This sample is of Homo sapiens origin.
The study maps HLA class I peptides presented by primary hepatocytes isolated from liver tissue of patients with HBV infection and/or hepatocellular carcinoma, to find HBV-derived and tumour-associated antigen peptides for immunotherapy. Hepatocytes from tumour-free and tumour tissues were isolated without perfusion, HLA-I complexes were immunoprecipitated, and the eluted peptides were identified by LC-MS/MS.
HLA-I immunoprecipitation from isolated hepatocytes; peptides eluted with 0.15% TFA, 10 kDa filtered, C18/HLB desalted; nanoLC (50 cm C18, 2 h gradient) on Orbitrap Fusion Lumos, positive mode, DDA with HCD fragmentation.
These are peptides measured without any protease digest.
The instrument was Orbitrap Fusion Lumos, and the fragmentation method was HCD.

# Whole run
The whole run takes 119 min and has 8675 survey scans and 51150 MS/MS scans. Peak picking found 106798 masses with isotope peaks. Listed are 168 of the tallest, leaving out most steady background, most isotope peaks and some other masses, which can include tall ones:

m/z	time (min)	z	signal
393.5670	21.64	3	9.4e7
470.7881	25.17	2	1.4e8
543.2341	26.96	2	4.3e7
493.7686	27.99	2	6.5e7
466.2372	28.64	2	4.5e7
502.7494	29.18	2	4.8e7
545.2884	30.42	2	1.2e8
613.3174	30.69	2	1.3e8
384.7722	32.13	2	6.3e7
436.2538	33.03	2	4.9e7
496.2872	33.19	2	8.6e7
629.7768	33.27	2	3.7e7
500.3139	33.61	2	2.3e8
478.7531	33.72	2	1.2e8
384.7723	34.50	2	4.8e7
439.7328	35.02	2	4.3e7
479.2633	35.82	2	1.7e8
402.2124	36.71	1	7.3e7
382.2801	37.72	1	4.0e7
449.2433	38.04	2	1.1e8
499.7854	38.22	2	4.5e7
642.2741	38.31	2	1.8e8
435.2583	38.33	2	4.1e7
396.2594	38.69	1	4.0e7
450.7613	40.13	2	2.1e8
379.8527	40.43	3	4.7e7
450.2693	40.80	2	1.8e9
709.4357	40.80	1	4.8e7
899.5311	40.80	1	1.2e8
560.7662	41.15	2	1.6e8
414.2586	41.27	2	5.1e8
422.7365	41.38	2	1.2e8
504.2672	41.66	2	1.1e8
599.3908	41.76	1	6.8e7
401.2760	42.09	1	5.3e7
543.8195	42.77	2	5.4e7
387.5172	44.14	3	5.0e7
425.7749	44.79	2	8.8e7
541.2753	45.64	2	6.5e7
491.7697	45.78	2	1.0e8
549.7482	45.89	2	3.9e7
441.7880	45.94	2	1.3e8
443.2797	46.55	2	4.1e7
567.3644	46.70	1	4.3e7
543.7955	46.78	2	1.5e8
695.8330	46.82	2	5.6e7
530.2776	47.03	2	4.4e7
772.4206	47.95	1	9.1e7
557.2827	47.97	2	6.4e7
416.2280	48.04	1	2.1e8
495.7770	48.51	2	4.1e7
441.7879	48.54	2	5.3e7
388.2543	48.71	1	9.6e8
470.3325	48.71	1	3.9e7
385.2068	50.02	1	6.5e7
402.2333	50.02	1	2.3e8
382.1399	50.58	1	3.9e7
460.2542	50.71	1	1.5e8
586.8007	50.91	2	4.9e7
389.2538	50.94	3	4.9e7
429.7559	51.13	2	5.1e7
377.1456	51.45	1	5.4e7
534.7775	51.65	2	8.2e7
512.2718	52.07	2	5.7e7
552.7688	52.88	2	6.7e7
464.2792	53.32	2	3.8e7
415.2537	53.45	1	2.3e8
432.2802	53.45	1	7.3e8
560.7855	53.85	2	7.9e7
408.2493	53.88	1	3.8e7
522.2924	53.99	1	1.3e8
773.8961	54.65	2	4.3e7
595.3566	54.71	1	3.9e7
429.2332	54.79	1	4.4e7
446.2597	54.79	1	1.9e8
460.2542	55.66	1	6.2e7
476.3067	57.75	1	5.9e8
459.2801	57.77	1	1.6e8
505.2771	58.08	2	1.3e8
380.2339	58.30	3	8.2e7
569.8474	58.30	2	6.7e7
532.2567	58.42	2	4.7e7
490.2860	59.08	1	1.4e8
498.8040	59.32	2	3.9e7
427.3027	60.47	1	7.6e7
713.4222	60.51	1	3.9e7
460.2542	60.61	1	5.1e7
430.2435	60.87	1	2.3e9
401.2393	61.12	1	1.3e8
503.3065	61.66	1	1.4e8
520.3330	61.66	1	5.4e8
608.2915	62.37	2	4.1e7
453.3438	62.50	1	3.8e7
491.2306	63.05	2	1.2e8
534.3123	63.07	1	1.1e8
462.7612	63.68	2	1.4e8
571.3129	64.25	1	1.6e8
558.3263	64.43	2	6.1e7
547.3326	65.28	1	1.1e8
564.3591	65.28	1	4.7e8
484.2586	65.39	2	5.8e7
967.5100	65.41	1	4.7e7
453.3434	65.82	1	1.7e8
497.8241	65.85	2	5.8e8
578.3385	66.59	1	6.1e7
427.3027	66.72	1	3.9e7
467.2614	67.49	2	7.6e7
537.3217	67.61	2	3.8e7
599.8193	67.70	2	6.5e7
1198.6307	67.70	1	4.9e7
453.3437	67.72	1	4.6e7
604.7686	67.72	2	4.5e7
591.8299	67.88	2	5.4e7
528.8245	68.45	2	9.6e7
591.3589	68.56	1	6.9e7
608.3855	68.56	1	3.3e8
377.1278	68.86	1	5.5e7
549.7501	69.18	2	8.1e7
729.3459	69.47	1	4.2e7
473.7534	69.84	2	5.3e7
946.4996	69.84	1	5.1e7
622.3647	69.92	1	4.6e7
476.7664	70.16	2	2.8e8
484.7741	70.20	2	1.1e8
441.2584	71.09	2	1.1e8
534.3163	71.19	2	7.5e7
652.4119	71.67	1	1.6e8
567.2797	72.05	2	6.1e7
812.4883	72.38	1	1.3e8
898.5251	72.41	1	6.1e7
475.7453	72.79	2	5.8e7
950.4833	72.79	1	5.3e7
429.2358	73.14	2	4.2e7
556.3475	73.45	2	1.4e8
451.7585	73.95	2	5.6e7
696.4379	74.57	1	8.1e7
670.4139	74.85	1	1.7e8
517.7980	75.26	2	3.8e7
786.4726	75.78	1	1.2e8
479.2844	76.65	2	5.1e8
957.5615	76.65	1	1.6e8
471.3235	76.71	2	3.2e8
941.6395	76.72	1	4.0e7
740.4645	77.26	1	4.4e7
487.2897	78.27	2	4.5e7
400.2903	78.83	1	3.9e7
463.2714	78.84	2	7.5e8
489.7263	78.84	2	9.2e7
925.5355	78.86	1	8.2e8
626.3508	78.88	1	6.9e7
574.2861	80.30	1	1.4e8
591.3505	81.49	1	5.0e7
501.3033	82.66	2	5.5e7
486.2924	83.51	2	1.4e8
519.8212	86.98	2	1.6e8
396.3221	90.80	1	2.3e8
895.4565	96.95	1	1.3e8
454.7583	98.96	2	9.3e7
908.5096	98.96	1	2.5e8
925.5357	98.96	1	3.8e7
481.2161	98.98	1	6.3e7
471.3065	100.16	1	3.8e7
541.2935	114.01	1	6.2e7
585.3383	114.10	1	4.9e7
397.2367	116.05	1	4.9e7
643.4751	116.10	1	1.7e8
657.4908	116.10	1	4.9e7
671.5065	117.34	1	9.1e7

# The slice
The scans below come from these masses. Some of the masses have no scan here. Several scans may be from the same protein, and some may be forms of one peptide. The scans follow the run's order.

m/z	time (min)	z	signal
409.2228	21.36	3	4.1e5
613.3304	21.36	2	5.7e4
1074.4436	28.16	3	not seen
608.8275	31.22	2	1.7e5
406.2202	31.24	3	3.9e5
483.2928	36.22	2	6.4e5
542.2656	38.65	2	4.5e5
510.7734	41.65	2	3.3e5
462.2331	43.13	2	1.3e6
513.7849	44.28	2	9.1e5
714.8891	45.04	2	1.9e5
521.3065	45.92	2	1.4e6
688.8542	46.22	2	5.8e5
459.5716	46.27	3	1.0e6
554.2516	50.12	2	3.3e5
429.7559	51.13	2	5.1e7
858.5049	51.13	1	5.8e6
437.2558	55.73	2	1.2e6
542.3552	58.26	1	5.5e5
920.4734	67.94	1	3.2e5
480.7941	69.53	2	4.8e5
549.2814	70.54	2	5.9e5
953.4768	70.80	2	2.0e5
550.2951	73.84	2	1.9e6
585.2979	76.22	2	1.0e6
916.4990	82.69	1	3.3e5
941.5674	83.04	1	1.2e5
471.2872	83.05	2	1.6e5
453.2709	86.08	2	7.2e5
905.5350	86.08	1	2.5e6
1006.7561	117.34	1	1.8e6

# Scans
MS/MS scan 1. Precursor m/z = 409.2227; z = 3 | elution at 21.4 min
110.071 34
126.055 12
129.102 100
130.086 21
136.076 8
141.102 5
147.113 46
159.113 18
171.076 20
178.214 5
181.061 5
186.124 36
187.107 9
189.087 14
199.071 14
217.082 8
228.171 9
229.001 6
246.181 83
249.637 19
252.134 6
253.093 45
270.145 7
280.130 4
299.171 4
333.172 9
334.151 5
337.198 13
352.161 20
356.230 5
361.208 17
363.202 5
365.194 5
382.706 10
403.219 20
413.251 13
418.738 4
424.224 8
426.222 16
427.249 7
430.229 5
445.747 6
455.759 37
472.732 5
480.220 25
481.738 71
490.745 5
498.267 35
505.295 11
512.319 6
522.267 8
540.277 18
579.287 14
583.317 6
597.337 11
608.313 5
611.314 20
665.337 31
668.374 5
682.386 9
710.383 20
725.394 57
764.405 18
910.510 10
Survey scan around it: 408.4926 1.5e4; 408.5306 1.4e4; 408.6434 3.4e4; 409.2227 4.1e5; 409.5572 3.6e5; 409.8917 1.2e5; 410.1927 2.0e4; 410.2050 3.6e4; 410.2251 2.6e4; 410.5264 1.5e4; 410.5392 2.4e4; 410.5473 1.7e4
Peptide call: ESVGKGAVHDVK (prob. 0.99)
From: Dermcidin (DCD, P81605), a common contaminant
Annotated peaks:
| m/z | ion |
|---|---|
| 110.071 | imm H |
| 129.102 | y1-H2O |
| 130.086 | y1-NH3 |
| 147.113 | y1 |
| 159.113 | int SV-CO |
| 186.124 | int GK |
| 187.107 | int SV |
| 189.087 | a2 |
| 199.071 | b2-H2O |
| 217.082 | b2 |
| 228.171 | y2-H2O |
| 246.181 | y2 |
| 249.637 | y4^2 |
| 253.093 | int HD |
| 299.171 | y5^2 |
| 337.198 | y10^3 |
| 352.161 | int VHD |
| 356.230 | int KGAV |
| 361.208 | y3 |
| 363.202 | y7^2 |
| 365.194 | int GAVH |
| 403.219 | precursor-H2O^3 |
| 418.738 | y8-NH3^2 |
| 424.224 | b9-H2O^2 |
| 427.249 | y8^2 |
| 455.759 | y9^2 |
| 481.738 | b10-H2O^2 |
| 490.745 | b10^2 |
| 498.267 | y4 |
| 505.295 | y10^2 |
| 540.277 | b11^2 |
| 597.337 | y5 |
| 611.314 | b7-H2O |
| 668.374 | y6 |
| 710.383 | b8-H2O |
| 725.394 | y7 |
| 910.510 | y9 |

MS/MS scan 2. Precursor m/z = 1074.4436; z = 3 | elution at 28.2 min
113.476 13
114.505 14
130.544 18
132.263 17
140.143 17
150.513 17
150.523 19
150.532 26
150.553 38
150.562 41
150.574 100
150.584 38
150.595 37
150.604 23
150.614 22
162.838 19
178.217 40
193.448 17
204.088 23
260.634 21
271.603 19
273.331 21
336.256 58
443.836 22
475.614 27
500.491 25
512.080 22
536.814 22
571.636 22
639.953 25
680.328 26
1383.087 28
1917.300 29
Peptide call: unknown

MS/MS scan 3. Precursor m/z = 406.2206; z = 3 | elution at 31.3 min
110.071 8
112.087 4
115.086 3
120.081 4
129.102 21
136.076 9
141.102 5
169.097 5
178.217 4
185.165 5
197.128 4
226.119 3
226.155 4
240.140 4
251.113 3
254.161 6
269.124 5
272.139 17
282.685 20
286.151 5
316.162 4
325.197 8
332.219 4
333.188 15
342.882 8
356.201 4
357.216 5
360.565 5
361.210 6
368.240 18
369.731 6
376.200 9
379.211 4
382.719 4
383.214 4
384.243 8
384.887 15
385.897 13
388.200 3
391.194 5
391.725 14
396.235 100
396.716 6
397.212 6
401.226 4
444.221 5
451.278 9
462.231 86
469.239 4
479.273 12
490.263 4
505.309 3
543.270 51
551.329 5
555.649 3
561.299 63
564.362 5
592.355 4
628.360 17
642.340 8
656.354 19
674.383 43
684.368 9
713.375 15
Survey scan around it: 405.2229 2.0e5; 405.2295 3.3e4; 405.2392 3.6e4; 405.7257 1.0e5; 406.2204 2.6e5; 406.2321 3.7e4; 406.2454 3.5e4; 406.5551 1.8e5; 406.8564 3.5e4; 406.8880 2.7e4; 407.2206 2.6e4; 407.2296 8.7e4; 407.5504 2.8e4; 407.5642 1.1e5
Peptide call: RPAAM[Oxidation]LVERSA (prob. 0.99)
From: Laminin subunit beta-2 (LAMB2, P55268)
Annotated peaks:
| m/z | ion |
|---|---|
| 112.087 | imm R-NH3 |
| 141.102 | int PA-CO |
| 169.097 | int PA |
| 254.161 | b2 |
| 272.139 | b5^2 |
| 286.151 | int ER |
| 316.162 | y3-NH3 |
| 325.197 | b3 |
| 333.188 | y3 |
| 368.240 | a4 |
| 379.211 | b4-NH3 |
| 384.887 | precursor-CH4SO^3 |
| 396.235 | b4 |
| 444.221 | y4-H2O |
| 462.231 | y4 |
| 479.273 | b5-CH4SO |
| 543.270 | b5 |
| 561.299 | y5 |
| 592.355 | b6-CH4SO |
| 628.360 | a6 |
| 656.354 | b6 |
| 674.383 | y6 |

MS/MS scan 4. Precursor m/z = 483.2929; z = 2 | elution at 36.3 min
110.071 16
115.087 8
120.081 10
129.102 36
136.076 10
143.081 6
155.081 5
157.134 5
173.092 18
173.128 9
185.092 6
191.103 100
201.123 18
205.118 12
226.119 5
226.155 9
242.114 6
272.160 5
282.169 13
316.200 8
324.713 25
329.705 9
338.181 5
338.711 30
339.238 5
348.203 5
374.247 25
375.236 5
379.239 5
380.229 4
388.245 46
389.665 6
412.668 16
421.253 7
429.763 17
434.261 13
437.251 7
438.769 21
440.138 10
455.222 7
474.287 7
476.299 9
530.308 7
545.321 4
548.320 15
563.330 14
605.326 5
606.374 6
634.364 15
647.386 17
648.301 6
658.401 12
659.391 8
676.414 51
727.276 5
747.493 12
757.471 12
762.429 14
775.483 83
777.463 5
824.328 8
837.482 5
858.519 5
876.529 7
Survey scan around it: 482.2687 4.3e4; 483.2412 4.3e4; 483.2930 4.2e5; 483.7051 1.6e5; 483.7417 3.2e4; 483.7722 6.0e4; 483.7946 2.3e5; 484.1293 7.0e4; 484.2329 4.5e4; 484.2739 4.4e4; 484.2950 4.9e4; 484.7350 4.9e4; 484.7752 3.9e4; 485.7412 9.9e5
Peptide call: KPLHSLVTA (prob. 0.99)
From: Reticulophagy regulator 2 (RETREG2, Q8NC44)
Annotated peaks:
| m/z | ion |
|---|---|
| 110.071 | imm H |
| 173.092 | y2-H2O |
| 173.128 | int SL-CO |
| 191.103 | y2 |
| 201.123 | int SL |
| 226.155 | b2 |
| 272.160 | y3-H2O |
| 282.169 | b5^2 |
| 329.705 | b6-H2O^2 |
| 338.181 | int LHS |
| 338.711 | b6^2 |
| 339.238 | b3 |
| 348.203 | int PLH |
| 379.239 | b7-H2O^2 |
| 388.245 | b7^2 |
| 429.763 | b8-H2O^2 |
| 437.251 | int HSLV |
| 438.769 | b8^2 |
| 474.287 | precursor-H2O^2 |
| 476.299 | b4 |
| 545.321 | b5-H2O |
| 548.320 | int PLHSL |
| 563.330 | b5 |
| 647.386 | int PLHSLV |
| 658.401 | b6-H2O |
| 659.391 | b6-NH3 |
| 676.414 | b6 |
| 747.493 | a7 |
| 757.471 | b7-H2O |
| 775.483 | b7 |
| 837.482 | y8 |
| 858.519 | b8-H2O |
| 876.529 | b8 |

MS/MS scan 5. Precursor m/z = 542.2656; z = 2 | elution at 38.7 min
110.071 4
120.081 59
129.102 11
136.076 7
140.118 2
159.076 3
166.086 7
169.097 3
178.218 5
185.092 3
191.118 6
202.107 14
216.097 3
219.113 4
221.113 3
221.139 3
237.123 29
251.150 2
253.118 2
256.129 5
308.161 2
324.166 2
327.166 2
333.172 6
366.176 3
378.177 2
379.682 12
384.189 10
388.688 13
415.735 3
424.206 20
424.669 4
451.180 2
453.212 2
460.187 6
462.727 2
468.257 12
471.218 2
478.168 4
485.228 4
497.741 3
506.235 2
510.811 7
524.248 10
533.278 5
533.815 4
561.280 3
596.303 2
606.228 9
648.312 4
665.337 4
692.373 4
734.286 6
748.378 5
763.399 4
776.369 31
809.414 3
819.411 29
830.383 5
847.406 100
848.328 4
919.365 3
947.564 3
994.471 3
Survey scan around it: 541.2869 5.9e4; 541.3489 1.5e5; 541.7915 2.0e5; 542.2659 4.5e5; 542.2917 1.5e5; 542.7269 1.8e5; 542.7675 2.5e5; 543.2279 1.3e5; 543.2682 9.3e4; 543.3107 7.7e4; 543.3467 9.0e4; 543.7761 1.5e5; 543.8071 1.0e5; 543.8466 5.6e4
Peptide call: RPYGSSQAFA (prob. 0.99)
From: Ubiquitin carboxyl-terminal hydrolase 47 (USP47, Q96K76)
Annotated peaks:
| m/z | ion |
|---|---|
| 120.081 | imm F |
| 136.076 | imm Y |
| 216.097 | int SQ |
| 219.113 | y2-H2O |
| 237.123 | y2 |
| 308.161 | y3 |
| 379.682 | b7-H2O^2 |
| 388.688 | b7^2 |
| 424.206 | b8^2 |
| 497.741 | b9^2 |
| 561.280 | b5 |
| 648.312 | b6 |
| 748.378 | a7 |
| 776.369 | b7 |
| 819.411 | a8 |
| 847.406 | b8 |
| 994.471 | b9 |

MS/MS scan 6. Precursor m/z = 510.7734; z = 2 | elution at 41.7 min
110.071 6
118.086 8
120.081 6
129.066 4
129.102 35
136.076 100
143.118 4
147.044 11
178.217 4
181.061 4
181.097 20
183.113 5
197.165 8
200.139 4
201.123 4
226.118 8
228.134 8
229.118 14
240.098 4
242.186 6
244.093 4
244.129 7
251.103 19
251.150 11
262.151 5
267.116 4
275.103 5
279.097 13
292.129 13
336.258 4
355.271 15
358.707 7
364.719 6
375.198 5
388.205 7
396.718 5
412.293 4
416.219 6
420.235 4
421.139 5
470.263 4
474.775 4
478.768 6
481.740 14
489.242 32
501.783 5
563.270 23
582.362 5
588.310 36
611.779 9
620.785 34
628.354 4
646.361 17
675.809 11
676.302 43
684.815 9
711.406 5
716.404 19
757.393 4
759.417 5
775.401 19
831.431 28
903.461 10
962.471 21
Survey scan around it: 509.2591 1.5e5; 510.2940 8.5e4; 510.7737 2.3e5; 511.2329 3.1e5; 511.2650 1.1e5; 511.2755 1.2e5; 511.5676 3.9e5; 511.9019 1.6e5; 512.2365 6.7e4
Peptide call: KLLGSM[Oxidation]EQV (prob. 0.90)
From: Integrator complex subunit 4 (INTS4, Q96HW7)
Annotated peaks:
| m/z | ion |
|---|---|
| 118.086 | y1 |
| 228.134 | y2-H2O |
| 229.118 | y2-NH3 |
| 242.186 | b2 |
| 355.271 | b3 |
| 388.205 | b7^2 |
| 412.293 | b4 |
| 582.362 | b6-CH4SO |
| 628.354 | b6-H2O |
| 646.361 | b6 |
| 711.406 | b7-CH4SO |
| 757.393 | b7-H2O |
| 775.401 | b7 |
| 903.461 | b8 |

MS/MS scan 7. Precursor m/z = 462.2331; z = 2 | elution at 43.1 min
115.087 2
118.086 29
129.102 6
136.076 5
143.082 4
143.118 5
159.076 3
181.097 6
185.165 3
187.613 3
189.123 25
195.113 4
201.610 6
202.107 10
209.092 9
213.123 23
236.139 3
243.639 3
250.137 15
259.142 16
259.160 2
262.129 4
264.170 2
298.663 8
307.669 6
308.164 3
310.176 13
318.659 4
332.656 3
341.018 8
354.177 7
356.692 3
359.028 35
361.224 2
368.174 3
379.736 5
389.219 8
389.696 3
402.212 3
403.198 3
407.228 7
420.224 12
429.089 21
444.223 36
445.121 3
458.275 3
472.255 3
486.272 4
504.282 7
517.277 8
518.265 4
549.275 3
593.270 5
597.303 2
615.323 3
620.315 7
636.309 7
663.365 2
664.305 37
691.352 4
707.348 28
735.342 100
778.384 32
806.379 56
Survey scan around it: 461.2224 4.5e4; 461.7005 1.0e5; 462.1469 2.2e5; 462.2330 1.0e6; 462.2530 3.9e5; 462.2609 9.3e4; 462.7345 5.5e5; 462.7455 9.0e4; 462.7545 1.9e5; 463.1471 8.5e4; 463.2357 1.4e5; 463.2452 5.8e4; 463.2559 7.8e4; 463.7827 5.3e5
Peptide call: DARSYAAAV (prob. 0.99)
From: Phosphatidylinositol-3,5-bisphosphate 3-phosphatase MTMR3 (MTMR3, Q13615)
Annotated peaks:
| m/z | ion |
|---|---|
| 118.086 | y1 |
| 136.076 | imm Y |
| 159.076 | a2 |
| 189.123 | y2 |
| 332.656 | b6^2 |
| 368.174 | b7^2 |
| 593.270 | b5 |
| 636.309 | a6 |
| 664.305 | b6 |
| 707.348 | a7 |
| 735.342 | b7 |
| 778.384 | a8 |
| 806.379 | b8 |

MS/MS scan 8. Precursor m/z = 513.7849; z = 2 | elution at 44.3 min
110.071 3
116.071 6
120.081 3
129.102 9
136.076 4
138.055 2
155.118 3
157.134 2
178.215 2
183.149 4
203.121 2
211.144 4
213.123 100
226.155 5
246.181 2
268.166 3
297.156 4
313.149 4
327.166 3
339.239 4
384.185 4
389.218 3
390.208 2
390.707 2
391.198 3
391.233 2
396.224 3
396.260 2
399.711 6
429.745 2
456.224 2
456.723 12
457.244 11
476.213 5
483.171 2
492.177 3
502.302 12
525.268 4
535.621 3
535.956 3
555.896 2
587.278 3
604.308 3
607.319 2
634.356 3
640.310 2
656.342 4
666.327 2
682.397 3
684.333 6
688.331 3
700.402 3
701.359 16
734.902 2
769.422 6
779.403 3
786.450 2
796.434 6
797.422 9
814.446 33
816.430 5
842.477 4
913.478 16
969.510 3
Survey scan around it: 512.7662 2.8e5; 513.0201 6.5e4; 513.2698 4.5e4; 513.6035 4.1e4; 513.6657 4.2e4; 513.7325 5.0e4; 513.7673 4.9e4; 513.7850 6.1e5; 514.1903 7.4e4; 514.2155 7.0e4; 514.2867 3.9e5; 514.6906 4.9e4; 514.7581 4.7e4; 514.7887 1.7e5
Peptide call: IPKYPTNPP (prob. 0.99)
From: Nuclear protein MDM1 (MDM1, Q8TC05)
Annotated peaks:
| m/z | ion |
|---|---|
| 116.071 | y1 |
| 136.076 | imm Y |
| 183.149 | a2 |
| 211.144 | b2 |
| 213.123 | y2 |
| 226.155 | int PK |
| 313.149 | int PTN |
| 327.166 | y3 |
| 339.239 | b3 |
| 389.218 | int PKY |
| 399.711 | y7-H2O^2 |
| 457.244 | y8^2 |
| 476.213 | int YPTN |
| 502.302 | b4 |
| 525.268 | y5 |
| 682.397 | b6-H2O |
| 688.331 | y6 |
| 700.402 | b6 |
| 701.359 | int PKYPTN |
| 786.450 | a7 |
| 796.434 | b7-H2O |
| 797.422 | b7-NH3 |
| 814.446 | b7 |
| 816.430 | y7 |
| 913.478 | y8 |

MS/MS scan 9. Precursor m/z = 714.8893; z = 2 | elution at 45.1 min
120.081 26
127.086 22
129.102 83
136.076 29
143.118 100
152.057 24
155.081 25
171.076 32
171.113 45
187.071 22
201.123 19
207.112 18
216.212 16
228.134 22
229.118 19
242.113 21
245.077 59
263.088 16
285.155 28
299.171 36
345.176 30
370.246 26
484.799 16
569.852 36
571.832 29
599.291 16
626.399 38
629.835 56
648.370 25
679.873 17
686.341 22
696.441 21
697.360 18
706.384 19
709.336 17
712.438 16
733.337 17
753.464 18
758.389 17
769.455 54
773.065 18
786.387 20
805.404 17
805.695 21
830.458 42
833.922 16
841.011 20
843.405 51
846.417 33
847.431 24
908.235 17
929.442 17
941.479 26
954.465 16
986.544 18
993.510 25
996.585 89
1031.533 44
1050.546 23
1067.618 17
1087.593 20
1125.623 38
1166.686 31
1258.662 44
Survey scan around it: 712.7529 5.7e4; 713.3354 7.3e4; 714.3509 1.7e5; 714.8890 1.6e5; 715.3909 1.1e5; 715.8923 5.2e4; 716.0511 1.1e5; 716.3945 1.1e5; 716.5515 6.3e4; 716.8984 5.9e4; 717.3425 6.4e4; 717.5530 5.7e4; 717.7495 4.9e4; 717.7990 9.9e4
Peptide call: AVGGLGKLGKDAVED (prob. 0.99)
From: Dermcidin (DCD, P81605), a common contaminant
Annotated peaks:
| m/z | ion |
|---|---|
| 143.118 | a2 |
| 171.113 | b2 |
| 228.134 | b3 |
| 245.077 | y2-H2O |
| 263.088 | y2 |
| 285.155 | b4 |
| 629.835 | y13^2 |
| 648.370 | b14^2 |
| 696.441 | b8 |
| 733.337 | y7 |
| 753.464 | b9 |
| 846.417 | y8 |
| 996.585 | b11 |
| 1031.533 | y10 |
| 1067.618 | b12 |
| 1166.686 | b13 |
| 1258.662 | y13 |

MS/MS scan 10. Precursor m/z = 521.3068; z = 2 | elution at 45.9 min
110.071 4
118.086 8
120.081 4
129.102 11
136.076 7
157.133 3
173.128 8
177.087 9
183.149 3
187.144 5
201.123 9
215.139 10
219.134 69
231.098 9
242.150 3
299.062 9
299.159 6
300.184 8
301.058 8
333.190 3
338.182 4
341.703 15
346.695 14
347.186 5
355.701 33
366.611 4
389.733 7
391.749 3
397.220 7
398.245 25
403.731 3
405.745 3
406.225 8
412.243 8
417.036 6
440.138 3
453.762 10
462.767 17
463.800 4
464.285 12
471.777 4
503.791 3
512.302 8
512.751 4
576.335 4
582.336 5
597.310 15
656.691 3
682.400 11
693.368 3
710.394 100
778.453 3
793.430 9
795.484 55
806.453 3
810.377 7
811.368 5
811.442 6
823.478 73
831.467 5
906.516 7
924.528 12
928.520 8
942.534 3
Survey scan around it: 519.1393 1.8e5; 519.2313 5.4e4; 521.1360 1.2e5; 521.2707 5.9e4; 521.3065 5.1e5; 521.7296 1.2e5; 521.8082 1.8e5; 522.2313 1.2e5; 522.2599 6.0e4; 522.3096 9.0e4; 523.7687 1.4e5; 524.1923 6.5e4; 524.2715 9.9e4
Peptide call: LPRQSQITV (prob. 0.99)
From: Filamin A-interacting protein 1-like (FILIP1L, Q4L180)
Annotated peaks:
| m/z | ion |
|---|---|
| 118.086 | y1 |
| 183.149 | a2 |
| 187.144 | int IT-CO |
| 201.123 | y2-H2O |
| 215.139 | int IT |
| 219.134 | y2 |
| 242.150 | int QI |
| 346.695 | b6-H2O^2 |
| 347.186 | b6-NH3^2 |
| 355.701 | b6^2 |
| 403.731 | b7-NH3^2 |
| 412.243 | b7^2 |
| 453.762 | b8-H2O^2 |
| 462.767 | b8^2 |
| 512.302 | precursor-H2O^2 |
| 582.336 | b5 |
| 597.310 | int PRQSQ |
| 682.400 | a6 |
| 693.368 | b6-NH3 |
| 710.394 | b6 |
| 795.484 | a7 |
| 806.453 | b7-NH3 |
| 823.478 | b7 |
| 831.467 | y7 |
| 906.516 | b8-H2O |
| 924.528 | b8 |
| 928.520 | y8 |

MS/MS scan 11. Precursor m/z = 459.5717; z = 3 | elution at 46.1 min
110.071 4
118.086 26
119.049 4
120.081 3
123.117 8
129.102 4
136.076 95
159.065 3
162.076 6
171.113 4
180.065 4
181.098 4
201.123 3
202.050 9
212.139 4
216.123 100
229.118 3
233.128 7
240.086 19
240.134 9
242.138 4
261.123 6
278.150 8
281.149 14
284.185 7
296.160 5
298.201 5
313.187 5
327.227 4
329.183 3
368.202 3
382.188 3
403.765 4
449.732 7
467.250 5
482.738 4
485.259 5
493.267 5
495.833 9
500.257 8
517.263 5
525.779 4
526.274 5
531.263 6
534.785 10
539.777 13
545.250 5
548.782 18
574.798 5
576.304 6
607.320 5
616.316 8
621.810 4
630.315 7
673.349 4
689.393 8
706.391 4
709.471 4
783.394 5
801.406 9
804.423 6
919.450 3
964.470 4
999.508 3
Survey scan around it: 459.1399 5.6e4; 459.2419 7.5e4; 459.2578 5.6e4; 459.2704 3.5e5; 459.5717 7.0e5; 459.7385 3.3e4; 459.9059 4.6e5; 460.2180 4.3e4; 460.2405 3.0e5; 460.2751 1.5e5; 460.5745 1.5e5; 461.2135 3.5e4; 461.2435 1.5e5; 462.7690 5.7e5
Peptide call: YPFHKQPPTYV (prob. 0.99)
From: Lipase maturation factor 2 (LMF2, Q9BU23)
Annotated peaks:
| m/z | ion |
|---|---|
| 110.071 | imm H |
| 118.086 | y1 |
| 120.081 | imm F |
| 136.076 | imm Y |
| 233.128 | a2 |
| 261.123 | b2 |
| 278.150 | int PPT-H2O |
| 281.149 | y2 |
| 296.160 | int PPT |
| 382.188 | int PFH |
| 449.732 | b7^2 |
| 485.259 | y8^2 |
| 539.777 | b9-H2O^2 |
| 545.250 | b4 |
| 548.782 | b9^2 |
| 576.304 | y5 |
| 607.320 | y10^2 |
| 630.315 | b10^2 |
| 673.349 | b5 |
| 783.394 | b6-H2O |
| 801.406 | b6 |

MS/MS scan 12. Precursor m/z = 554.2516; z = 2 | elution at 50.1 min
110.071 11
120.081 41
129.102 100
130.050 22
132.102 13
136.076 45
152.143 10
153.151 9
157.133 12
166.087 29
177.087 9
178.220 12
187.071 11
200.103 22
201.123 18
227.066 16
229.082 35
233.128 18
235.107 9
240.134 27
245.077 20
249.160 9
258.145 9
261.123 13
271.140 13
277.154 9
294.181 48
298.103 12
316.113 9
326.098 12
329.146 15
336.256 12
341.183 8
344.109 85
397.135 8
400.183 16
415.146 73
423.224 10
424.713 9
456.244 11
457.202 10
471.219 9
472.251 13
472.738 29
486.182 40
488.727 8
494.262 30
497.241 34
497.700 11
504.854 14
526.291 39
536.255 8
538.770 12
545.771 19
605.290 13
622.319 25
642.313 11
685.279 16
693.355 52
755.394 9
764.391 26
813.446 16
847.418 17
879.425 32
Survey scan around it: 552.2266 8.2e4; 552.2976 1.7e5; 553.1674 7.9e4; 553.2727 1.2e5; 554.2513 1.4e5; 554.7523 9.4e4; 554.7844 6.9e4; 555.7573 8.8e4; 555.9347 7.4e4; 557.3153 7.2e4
Peptide call: [Acetyl]-GEDAAQAEKF (prob. 0.99)
From: Caveolae-associated protein 2 (CAVIN2, O95810)
Annotated peaks:
| m/z | ion |
|---|---|
| 120.081 | imm F |
| 166.087 | y1 |
| 187.071 | int DA |
| 200.103 | int AQ |
| 227.066 | int ED-H2O |
| 229.082 | b2 |
| 240.134 | int EK-H2O |
| 245.077 | int ED |
| 258.145 | int EK |
| 271.140 | int AAQ |
| 277.154 | y2-NH3 |
| 294.181 | y2 |
| 316.113 | a3 |
| 326.098 | b3-H2O |
| 329.146 | int QAE |
| 344.109 | b3 |
| 397.135 | b4-H2O |
| 400.183 | int AQAE |
| 415.146 | b4 |
| 423.224 | y3 |
| 486.182 | b5 |
| 494.262 | y4 |
| 605.290 | y5-NH3 |
| 622.319 | y5 |
| 685.279 | b7 |
| 693.355 | y6 |
| 764.391 | y7 |
| 879.425 | y8 |

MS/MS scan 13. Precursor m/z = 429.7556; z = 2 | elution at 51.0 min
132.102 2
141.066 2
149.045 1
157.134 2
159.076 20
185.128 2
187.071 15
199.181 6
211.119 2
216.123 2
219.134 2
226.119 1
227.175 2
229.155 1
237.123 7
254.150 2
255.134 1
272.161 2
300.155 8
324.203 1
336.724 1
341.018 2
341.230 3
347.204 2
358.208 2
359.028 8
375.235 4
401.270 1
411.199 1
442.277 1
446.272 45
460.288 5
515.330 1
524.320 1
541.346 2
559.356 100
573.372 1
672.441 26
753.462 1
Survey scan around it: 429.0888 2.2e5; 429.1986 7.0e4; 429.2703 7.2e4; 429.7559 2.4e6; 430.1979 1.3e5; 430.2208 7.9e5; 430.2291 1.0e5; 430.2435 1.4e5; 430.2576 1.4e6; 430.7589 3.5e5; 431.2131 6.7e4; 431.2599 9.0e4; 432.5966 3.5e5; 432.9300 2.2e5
Peptide call: DAILARTV (prob. 0.99)
From: Laminin subunit beta-2 (LAMB2, P55268)
Annotated peaks:
| m/z | ion |
|---|---|
| 157.134 | int AI-CO |
| 159.076 | a2 |
| 185.128 | int AI |
| 187.071 | b2 |
| 199.181 | int IL-CO |
| 219.134 | y2 |
| 227.175 | int IL |
| 272.161 | a3 |
| 300.155 | b3 |
| 336.724 | y6^2 |
| 341.230 | int LAR |
| 358.208 | y3-NH3 |
| 375.235 | y3 |
| 442.277 | int LART |
| 446.272 | y4 |
| 541.346 | y5-H2O |
| 559.356 | y5 |
| 672.441 | y6 |

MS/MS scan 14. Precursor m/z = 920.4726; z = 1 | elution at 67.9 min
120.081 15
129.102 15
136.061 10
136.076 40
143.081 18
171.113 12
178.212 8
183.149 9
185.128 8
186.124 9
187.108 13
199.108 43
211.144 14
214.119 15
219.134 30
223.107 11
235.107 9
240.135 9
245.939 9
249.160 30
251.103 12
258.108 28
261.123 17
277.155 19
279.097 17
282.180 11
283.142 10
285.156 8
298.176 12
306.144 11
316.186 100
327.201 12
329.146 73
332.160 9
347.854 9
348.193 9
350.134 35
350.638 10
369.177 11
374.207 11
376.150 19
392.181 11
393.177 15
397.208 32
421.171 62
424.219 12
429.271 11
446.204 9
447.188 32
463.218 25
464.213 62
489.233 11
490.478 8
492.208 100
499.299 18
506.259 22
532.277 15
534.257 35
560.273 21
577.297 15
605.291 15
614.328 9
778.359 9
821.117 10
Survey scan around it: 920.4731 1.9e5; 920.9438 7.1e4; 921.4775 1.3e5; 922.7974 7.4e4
Peptide call: AAADYIPTV (prob. 0.99)
From: Guanine nucleotide-binding protein G(z) subunit alpha (GNAZ, P19086)
Annotated peaks:
| m/z | ion |
|---|---|
| 136.076 | imm Y |
| 143.081 | b2 |
| 186.124 | a3 |
| 214.119 | b3 |
| 219.134 | y2 |
| 258.108 | int AAD |
| 298.176 | y3-H2O |
| 316.186 | y3 |
| 329.146 | b4 |
| 350.134 | int ADY |
| 374.207 | int YIP |
| 392.181 | int DYI |
| 421.171 | int AADY |
| 429.271 | y4 |
| 463.218 | int ADYI |
| 464.213 | a5 |
| 489.233 | int DYIP |
| 492.208 | b5 |
| 577.297 | a6 |
| 605.291 | b6 |

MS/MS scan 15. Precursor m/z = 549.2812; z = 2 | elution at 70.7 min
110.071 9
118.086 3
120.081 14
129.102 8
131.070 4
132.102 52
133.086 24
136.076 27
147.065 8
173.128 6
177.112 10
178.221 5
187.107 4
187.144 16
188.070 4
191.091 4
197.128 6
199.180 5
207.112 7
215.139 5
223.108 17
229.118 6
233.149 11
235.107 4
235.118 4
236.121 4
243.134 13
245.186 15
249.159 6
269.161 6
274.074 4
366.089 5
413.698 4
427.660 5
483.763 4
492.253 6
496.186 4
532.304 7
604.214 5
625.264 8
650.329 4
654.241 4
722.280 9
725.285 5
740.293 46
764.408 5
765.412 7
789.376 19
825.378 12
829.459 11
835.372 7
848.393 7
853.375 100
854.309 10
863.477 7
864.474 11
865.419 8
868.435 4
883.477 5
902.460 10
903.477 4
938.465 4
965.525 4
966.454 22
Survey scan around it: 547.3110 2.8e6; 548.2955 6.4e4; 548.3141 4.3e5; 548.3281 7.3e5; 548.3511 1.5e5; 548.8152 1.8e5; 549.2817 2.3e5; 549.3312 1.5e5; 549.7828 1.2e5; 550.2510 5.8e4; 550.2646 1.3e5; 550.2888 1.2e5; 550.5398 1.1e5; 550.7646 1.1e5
Peptide call: KAM[Oxidation]DYDLLL (prob. 0.98)
From: Laminin subunit beta-2 (LAMB2, P55268)
Annotated peaks:
| m/z | ion |
|---|---|
| 132.102 | y1 |
| 136.076 | imm Y |
| 229.118 | int DL |
| 245.186 | y2 |
| 625.264 | b5 |
| 722.280 | b6-H2O |
| 740.293 | b6 |
| 789.376 | b7-CH4SO |
| 825.378 | a7 |
| 835.372 | b7-H2O |
| 853.375 | b7 |
| 902.460 | b8-CH4SO |
| 938.465 | a8 |
| 966.454 | b8 |

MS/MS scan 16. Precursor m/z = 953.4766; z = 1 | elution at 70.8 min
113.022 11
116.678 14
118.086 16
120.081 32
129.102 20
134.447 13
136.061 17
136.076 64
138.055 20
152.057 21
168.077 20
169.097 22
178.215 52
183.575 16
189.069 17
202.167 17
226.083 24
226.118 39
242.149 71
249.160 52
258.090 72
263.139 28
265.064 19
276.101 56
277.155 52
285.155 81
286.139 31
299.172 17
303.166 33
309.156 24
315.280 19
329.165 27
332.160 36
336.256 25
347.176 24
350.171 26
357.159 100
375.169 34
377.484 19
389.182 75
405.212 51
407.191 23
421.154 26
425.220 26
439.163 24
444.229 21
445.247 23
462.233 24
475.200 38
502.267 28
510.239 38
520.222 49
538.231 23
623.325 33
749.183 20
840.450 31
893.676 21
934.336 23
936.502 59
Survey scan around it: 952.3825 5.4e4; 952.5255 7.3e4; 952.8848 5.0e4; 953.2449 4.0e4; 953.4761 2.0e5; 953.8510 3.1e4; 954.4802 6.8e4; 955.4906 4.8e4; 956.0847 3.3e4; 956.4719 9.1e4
Peptide call: GMSVYIQGV (prob. 0.98)
From: Galectin-4 (LGALS4, P56470)
Annotated peaks:
| m/z | ion |
|---|---|
| 118.086 | y1 |
| 136.076 | imm Y |
| 189.069 | b2 |
| 276.101 | b3 |
| 285.155 | y3-H2O |
| 299.172 | int IQG |
| 303.166 | y3 |
| 332.160 | int SVY-H2O |
| 347.176 | a4 |
| 350.171 | int SVY |
| 357.159 | b4-H2O |
| 375.169 | b4 |
| 405.212 | int YIQ |
| 462.233 | int YIQG |
| 510.239 | a5 |
| 520.222 | b5-H2O |
| 538.231 | b5 |

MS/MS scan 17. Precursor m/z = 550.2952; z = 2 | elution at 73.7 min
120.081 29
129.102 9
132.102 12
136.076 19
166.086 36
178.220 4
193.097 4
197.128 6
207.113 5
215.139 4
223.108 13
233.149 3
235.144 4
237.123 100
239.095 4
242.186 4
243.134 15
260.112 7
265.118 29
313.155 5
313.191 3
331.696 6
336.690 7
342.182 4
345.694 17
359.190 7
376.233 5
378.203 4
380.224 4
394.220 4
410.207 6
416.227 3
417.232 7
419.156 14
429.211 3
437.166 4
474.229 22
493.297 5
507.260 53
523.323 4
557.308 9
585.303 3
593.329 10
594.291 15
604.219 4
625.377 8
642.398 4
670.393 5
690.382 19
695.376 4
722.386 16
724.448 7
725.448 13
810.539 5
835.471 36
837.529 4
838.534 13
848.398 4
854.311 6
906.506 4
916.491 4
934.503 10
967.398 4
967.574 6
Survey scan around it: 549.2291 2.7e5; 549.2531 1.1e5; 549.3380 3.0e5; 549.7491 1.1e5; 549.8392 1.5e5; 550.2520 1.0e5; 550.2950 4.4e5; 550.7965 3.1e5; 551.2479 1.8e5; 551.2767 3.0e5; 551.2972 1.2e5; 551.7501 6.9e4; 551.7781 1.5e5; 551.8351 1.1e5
Peptide call: TYIKSPPFF (prob. 0.99)
From: Cytoplasmic aconitate hydratase (ACO1, P21399)
Annotated peaks:
| m/z | ion |
|---|---|
| 120.081 | imm F |
| 136.076 | imm Y |
| 166.086 | y1 |
| 237.123 | a2 |
| 242.186 | int IK |
| 265.118 | b2 |
| 313.155 | y2 |
| 336.690 | b6-H2O^2 |
| 342.182 | int PPF |
| 345.694 | b6^2 |
| 378.203 | b3 |
| 394.220 | b7^2 |
| 410.207 | y3 |
| 429.211 | int SPPF |
| 507.260 | y4 |
| 593.329 | b5 |
| 594.291 | y5 |
| 690.382 | b6 |
| 722.386 | y6 |
| 835.471 | y7 |
| 906.506 | a8 |
| 916.491 | b8-H2O |
| 934.503 | b8 |

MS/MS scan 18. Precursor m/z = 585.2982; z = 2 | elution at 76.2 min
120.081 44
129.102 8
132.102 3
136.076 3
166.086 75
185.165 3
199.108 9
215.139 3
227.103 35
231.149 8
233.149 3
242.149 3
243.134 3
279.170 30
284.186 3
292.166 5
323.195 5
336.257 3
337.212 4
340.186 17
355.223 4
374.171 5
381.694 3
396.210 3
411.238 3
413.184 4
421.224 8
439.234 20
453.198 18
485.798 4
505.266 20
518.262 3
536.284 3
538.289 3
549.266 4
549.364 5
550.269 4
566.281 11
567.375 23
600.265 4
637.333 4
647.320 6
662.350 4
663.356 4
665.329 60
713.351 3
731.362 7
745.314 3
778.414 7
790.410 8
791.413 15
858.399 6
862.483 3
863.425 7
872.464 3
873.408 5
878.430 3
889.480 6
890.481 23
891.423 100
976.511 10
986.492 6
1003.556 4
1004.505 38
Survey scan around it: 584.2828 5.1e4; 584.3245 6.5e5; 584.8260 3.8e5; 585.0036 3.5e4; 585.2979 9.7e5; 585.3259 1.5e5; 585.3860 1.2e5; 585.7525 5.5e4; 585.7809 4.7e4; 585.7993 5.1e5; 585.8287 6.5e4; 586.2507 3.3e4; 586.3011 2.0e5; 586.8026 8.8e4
Peptide call: KYFPEPELF (prob. 0.99)
From: 24-hydroxycholesterol 7-alpha-hydroxylase (CYP39A1, Q9NYL5)
Annotated peaks:
| m/z | ion |
|---|---|
| 120.081 | imm F |
| 136.076 | imm Y |
| 166.086 | y1 |
| 199.108 | int PE-CO |
| 215.139 | int EL-CO |
| 227.103 | int PE |
| 243.134 | int EL |
| 279.170 | y2 |
| 292.166 | b2 |
| 340.186 | int PEL |
| 374.171 | int FPE |
| 381.694 | b6^2 |
| 411.238 | a3 |
| 421.224 | b3-H2O |
| 439.234 | b3 |
| 453.198 | int PEPE |
| 505.266 | y4 |
| 536.284 | b4 |
| 566.281 | int PEPEL |
| 637.333 | a5 |
| 647.320 | b5-H2O |
| 665.329 | b5 |
| 713.351 | y6-H2O |
| 731.362 | y6 |
| 863.425 | a7 |
| 873.408 | b7-H2O |
| 878.430 | y7 |
| 891.423 | b7 |
| 976.511 | a8 |
| 986.492 | b8-H2O |
| 1004.505 | b8 |
Probably co-isolated: KYQELQVLF, 2+, precursor 584.32. Ions: b4 549.266, b5 662.350, b6 790.410, b7 889.480

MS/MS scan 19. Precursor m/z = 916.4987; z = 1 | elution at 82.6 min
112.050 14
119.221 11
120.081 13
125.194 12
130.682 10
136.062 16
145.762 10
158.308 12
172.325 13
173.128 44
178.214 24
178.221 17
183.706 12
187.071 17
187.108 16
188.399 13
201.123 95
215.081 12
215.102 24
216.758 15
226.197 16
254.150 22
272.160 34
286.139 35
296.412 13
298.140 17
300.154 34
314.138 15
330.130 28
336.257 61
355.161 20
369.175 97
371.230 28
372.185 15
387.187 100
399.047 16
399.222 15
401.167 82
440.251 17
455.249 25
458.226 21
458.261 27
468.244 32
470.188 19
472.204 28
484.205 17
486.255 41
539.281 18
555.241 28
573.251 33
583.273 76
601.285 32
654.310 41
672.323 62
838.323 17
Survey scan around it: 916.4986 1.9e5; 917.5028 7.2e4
Peptide call: SLADVDAIL (prob. 0.99)
From: Laminin subunit beta-2 (LAMB2, P55268)
Annotated peaks:
| m/z | ion |
|---|---|
| 173.128 | a2 |
| 187.071 | int AD |
| 187.108 | int DV-CO |
| 201.123 | b2 |
| 215.102 | int DV |
| 272.160 | b3 |
| 286.139 | int ADV |
| 300.154 | int LAD |
| 330.130 | int DVD |
| 369.175 | b4-H2O |
| 387.187 | b4 |
| 399.222 | int LADV |
| 401.167 | int ADVD |
| 458.261 | a5 |
| 468.244 | b5-H2O |
| 486.255 | b5 |
| 583.273 | b6-H2O |
| 601.285 | b6 |
| 654.310 | b7-H2O |
| 672.323 | b7 |

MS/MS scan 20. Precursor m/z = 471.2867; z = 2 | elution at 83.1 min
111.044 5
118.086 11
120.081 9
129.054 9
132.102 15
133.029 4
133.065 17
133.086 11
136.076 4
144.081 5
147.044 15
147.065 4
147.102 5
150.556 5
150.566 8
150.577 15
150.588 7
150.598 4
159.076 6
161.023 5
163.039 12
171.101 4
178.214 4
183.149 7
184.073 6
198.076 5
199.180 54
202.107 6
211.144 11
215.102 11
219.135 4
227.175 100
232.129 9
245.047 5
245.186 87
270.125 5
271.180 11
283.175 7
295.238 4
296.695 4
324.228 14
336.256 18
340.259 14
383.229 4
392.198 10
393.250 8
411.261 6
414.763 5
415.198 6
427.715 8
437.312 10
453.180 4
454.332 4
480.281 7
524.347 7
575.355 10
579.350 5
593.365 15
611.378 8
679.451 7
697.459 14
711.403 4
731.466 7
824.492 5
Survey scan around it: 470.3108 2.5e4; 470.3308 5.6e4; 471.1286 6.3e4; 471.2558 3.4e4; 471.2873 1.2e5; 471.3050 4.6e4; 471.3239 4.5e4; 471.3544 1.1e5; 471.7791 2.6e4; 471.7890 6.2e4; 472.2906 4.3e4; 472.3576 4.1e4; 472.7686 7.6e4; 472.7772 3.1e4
Peptide call: IPLLSSVNV (prob. 0.90)
From: Serine/threonine-protein phosphatase 6 regulatory ankyrin repeat subunit B (ANKRD44, Q8N8A2)
Annotated peaks:
| m/z | ion |
|---|---|
| 118.086 | y1 |
| 183.149 | a2 |
| 211.144 | b2 |
| 215.102 | y2-NH3 |
| 232.129 | y2 |
| 324.228 | b3 |
| 437.312 | b4 |
| 524.347 | b5 |
| 593.365 | b6-H2O |
| 611.378 | b6 |
| 824.492 | b8 |

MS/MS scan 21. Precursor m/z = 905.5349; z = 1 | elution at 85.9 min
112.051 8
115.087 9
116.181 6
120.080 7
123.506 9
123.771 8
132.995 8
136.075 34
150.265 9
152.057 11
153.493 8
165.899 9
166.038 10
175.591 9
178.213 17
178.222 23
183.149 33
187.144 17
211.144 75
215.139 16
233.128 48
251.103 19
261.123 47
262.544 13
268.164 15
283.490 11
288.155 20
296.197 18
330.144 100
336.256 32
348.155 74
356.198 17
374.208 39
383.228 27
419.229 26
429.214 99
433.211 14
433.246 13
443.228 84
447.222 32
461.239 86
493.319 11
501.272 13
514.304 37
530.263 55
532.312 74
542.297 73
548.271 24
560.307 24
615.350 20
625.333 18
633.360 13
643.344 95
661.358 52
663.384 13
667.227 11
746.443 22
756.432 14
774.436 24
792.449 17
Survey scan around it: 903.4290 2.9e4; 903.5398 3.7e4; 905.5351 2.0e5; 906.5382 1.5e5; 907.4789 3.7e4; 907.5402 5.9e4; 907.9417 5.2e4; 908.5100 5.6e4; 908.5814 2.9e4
Peptide call: LPYSVTLI (prob. 0.95)
From: LIM domain kinase 2 (LIMK2, P53671)
Annotated peaks:
| m/z | ion |
|---|---|
| 136.075 | imm Y |
| 183.149 | a2 |
| 211.144 | b2 |
| 288.155 | int SVT |
| 330.144 | int PYS-H2O |
| 348.155 | int PYS |
| 374.208 | b3 |
| 433.246 | a4 |
| 443.228 | b4-H2O |
| 447.222 | int PYSV |
| 461.239 | b4 |
| 532.312 | a5 |
| 542.297 | b5-H2O |
| 548.271 | int PYSVT |
| 560.307 | b5 |
| 633.360 | a6 |
| 643.344 | b6-H2O |
| 661.358 | b6 |
| 746.443 | a7 |
| 756.432 | b7-H2O |
| 774.436 | b7 |
| 792.449 | y7 |

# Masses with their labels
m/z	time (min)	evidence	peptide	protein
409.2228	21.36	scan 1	ESVGKGAVHDVK	DCD, a contaminant
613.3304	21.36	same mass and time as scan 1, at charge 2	ESVGKGAVHDVK	DCD, a contaminant
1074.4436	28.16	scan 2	unknown	-
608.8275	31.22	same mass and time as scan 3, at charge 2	RPAAM[Oxidation]LVERSA	LAMB2
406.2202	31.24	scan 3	RPAAM[Oxidation]LVERSA	LAMB2
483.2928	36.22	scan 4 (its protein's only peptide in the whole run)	KPLHSLVTA	RETREG2 (rests on one peptide)
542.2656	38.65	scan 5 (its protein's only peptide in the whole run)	RPYGSSQAFA	USP47 (rests on one peptide)
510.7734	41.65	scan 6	KLLGSM[Oxidation]EQV	INTS4
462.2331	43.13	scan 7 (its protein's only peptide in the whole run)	DARSYAAAV	MTMR3 (rests on one peptide)
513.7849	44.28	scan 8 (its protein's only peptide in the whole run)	IPKYPTNPP	MDM1 (rests on one peptide)
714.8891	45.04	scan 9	AVGGLGKLGKDAVED	DCD, a contaminant
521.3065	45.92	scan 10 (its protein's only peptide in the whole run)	LPRQSQITV	FILIP1L (rests on one peptide)
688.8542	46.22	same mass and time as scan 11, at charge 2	YPFHKQPPTYV	LMF2
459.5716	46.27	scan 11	YPFHKQPPTYV	LMF2
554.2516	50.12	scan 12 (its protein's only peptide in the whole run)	[Acetyl]-GEDAAQAEKF	CAVIN2 (rests on one peptide)
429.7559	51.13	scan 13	DAILARTV	LAMB2
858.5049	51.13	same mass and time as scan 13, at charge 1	DAILARTV	LAMB2
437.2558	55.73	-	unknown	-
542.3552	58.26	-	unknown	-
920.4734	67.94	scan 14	AAADYIPTV	GNAZ
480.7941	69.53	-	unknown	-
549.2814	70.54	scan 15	KAM[Oxidation]DYDLLL	LAMB2
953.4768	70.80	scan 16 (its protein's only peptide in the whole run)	GMSVYIQGV	LGALS4 (rests on one peptide)
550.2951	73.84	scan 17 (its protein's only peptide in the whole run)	TYIKSPPFF	ACO1 (rests on one peptide)
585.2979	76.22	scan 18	KYFPEPELF	CYP39A1
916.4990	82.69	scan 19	SLADVDAIL	LAMB2
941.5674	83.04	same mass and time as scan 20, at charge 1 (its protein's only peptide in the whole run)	IPLLSSVNV	ANKRD44 (rests on one peptide)
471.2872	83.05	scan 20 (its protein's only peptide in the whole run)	IPLLSSVNV	ANKRD44 (rests on one peptide)
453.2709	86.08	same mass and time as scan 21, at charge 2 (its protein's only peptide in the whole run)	LPYSVTLI	LIMK2 (rests on one peptide)
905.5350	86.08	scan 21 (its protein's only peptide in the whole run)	LPYSVTLI	LIMK2 (rests on one peptide)
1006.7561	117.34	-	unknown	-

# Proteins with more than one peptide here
- Scans 1 and 9: 2 peptides of Dermcidin (DCD, P81605), a common contaminant. These scans cover residues 76-90 and 92-103 of its 110 residues.
- Scans 3, 13, 15 and 19: 4 peptides of Laminin subunit beta-2 (LAMB2, P55268). These scans cover residues 156-166, 617-625 and 1565-1577 of its 1798 residues.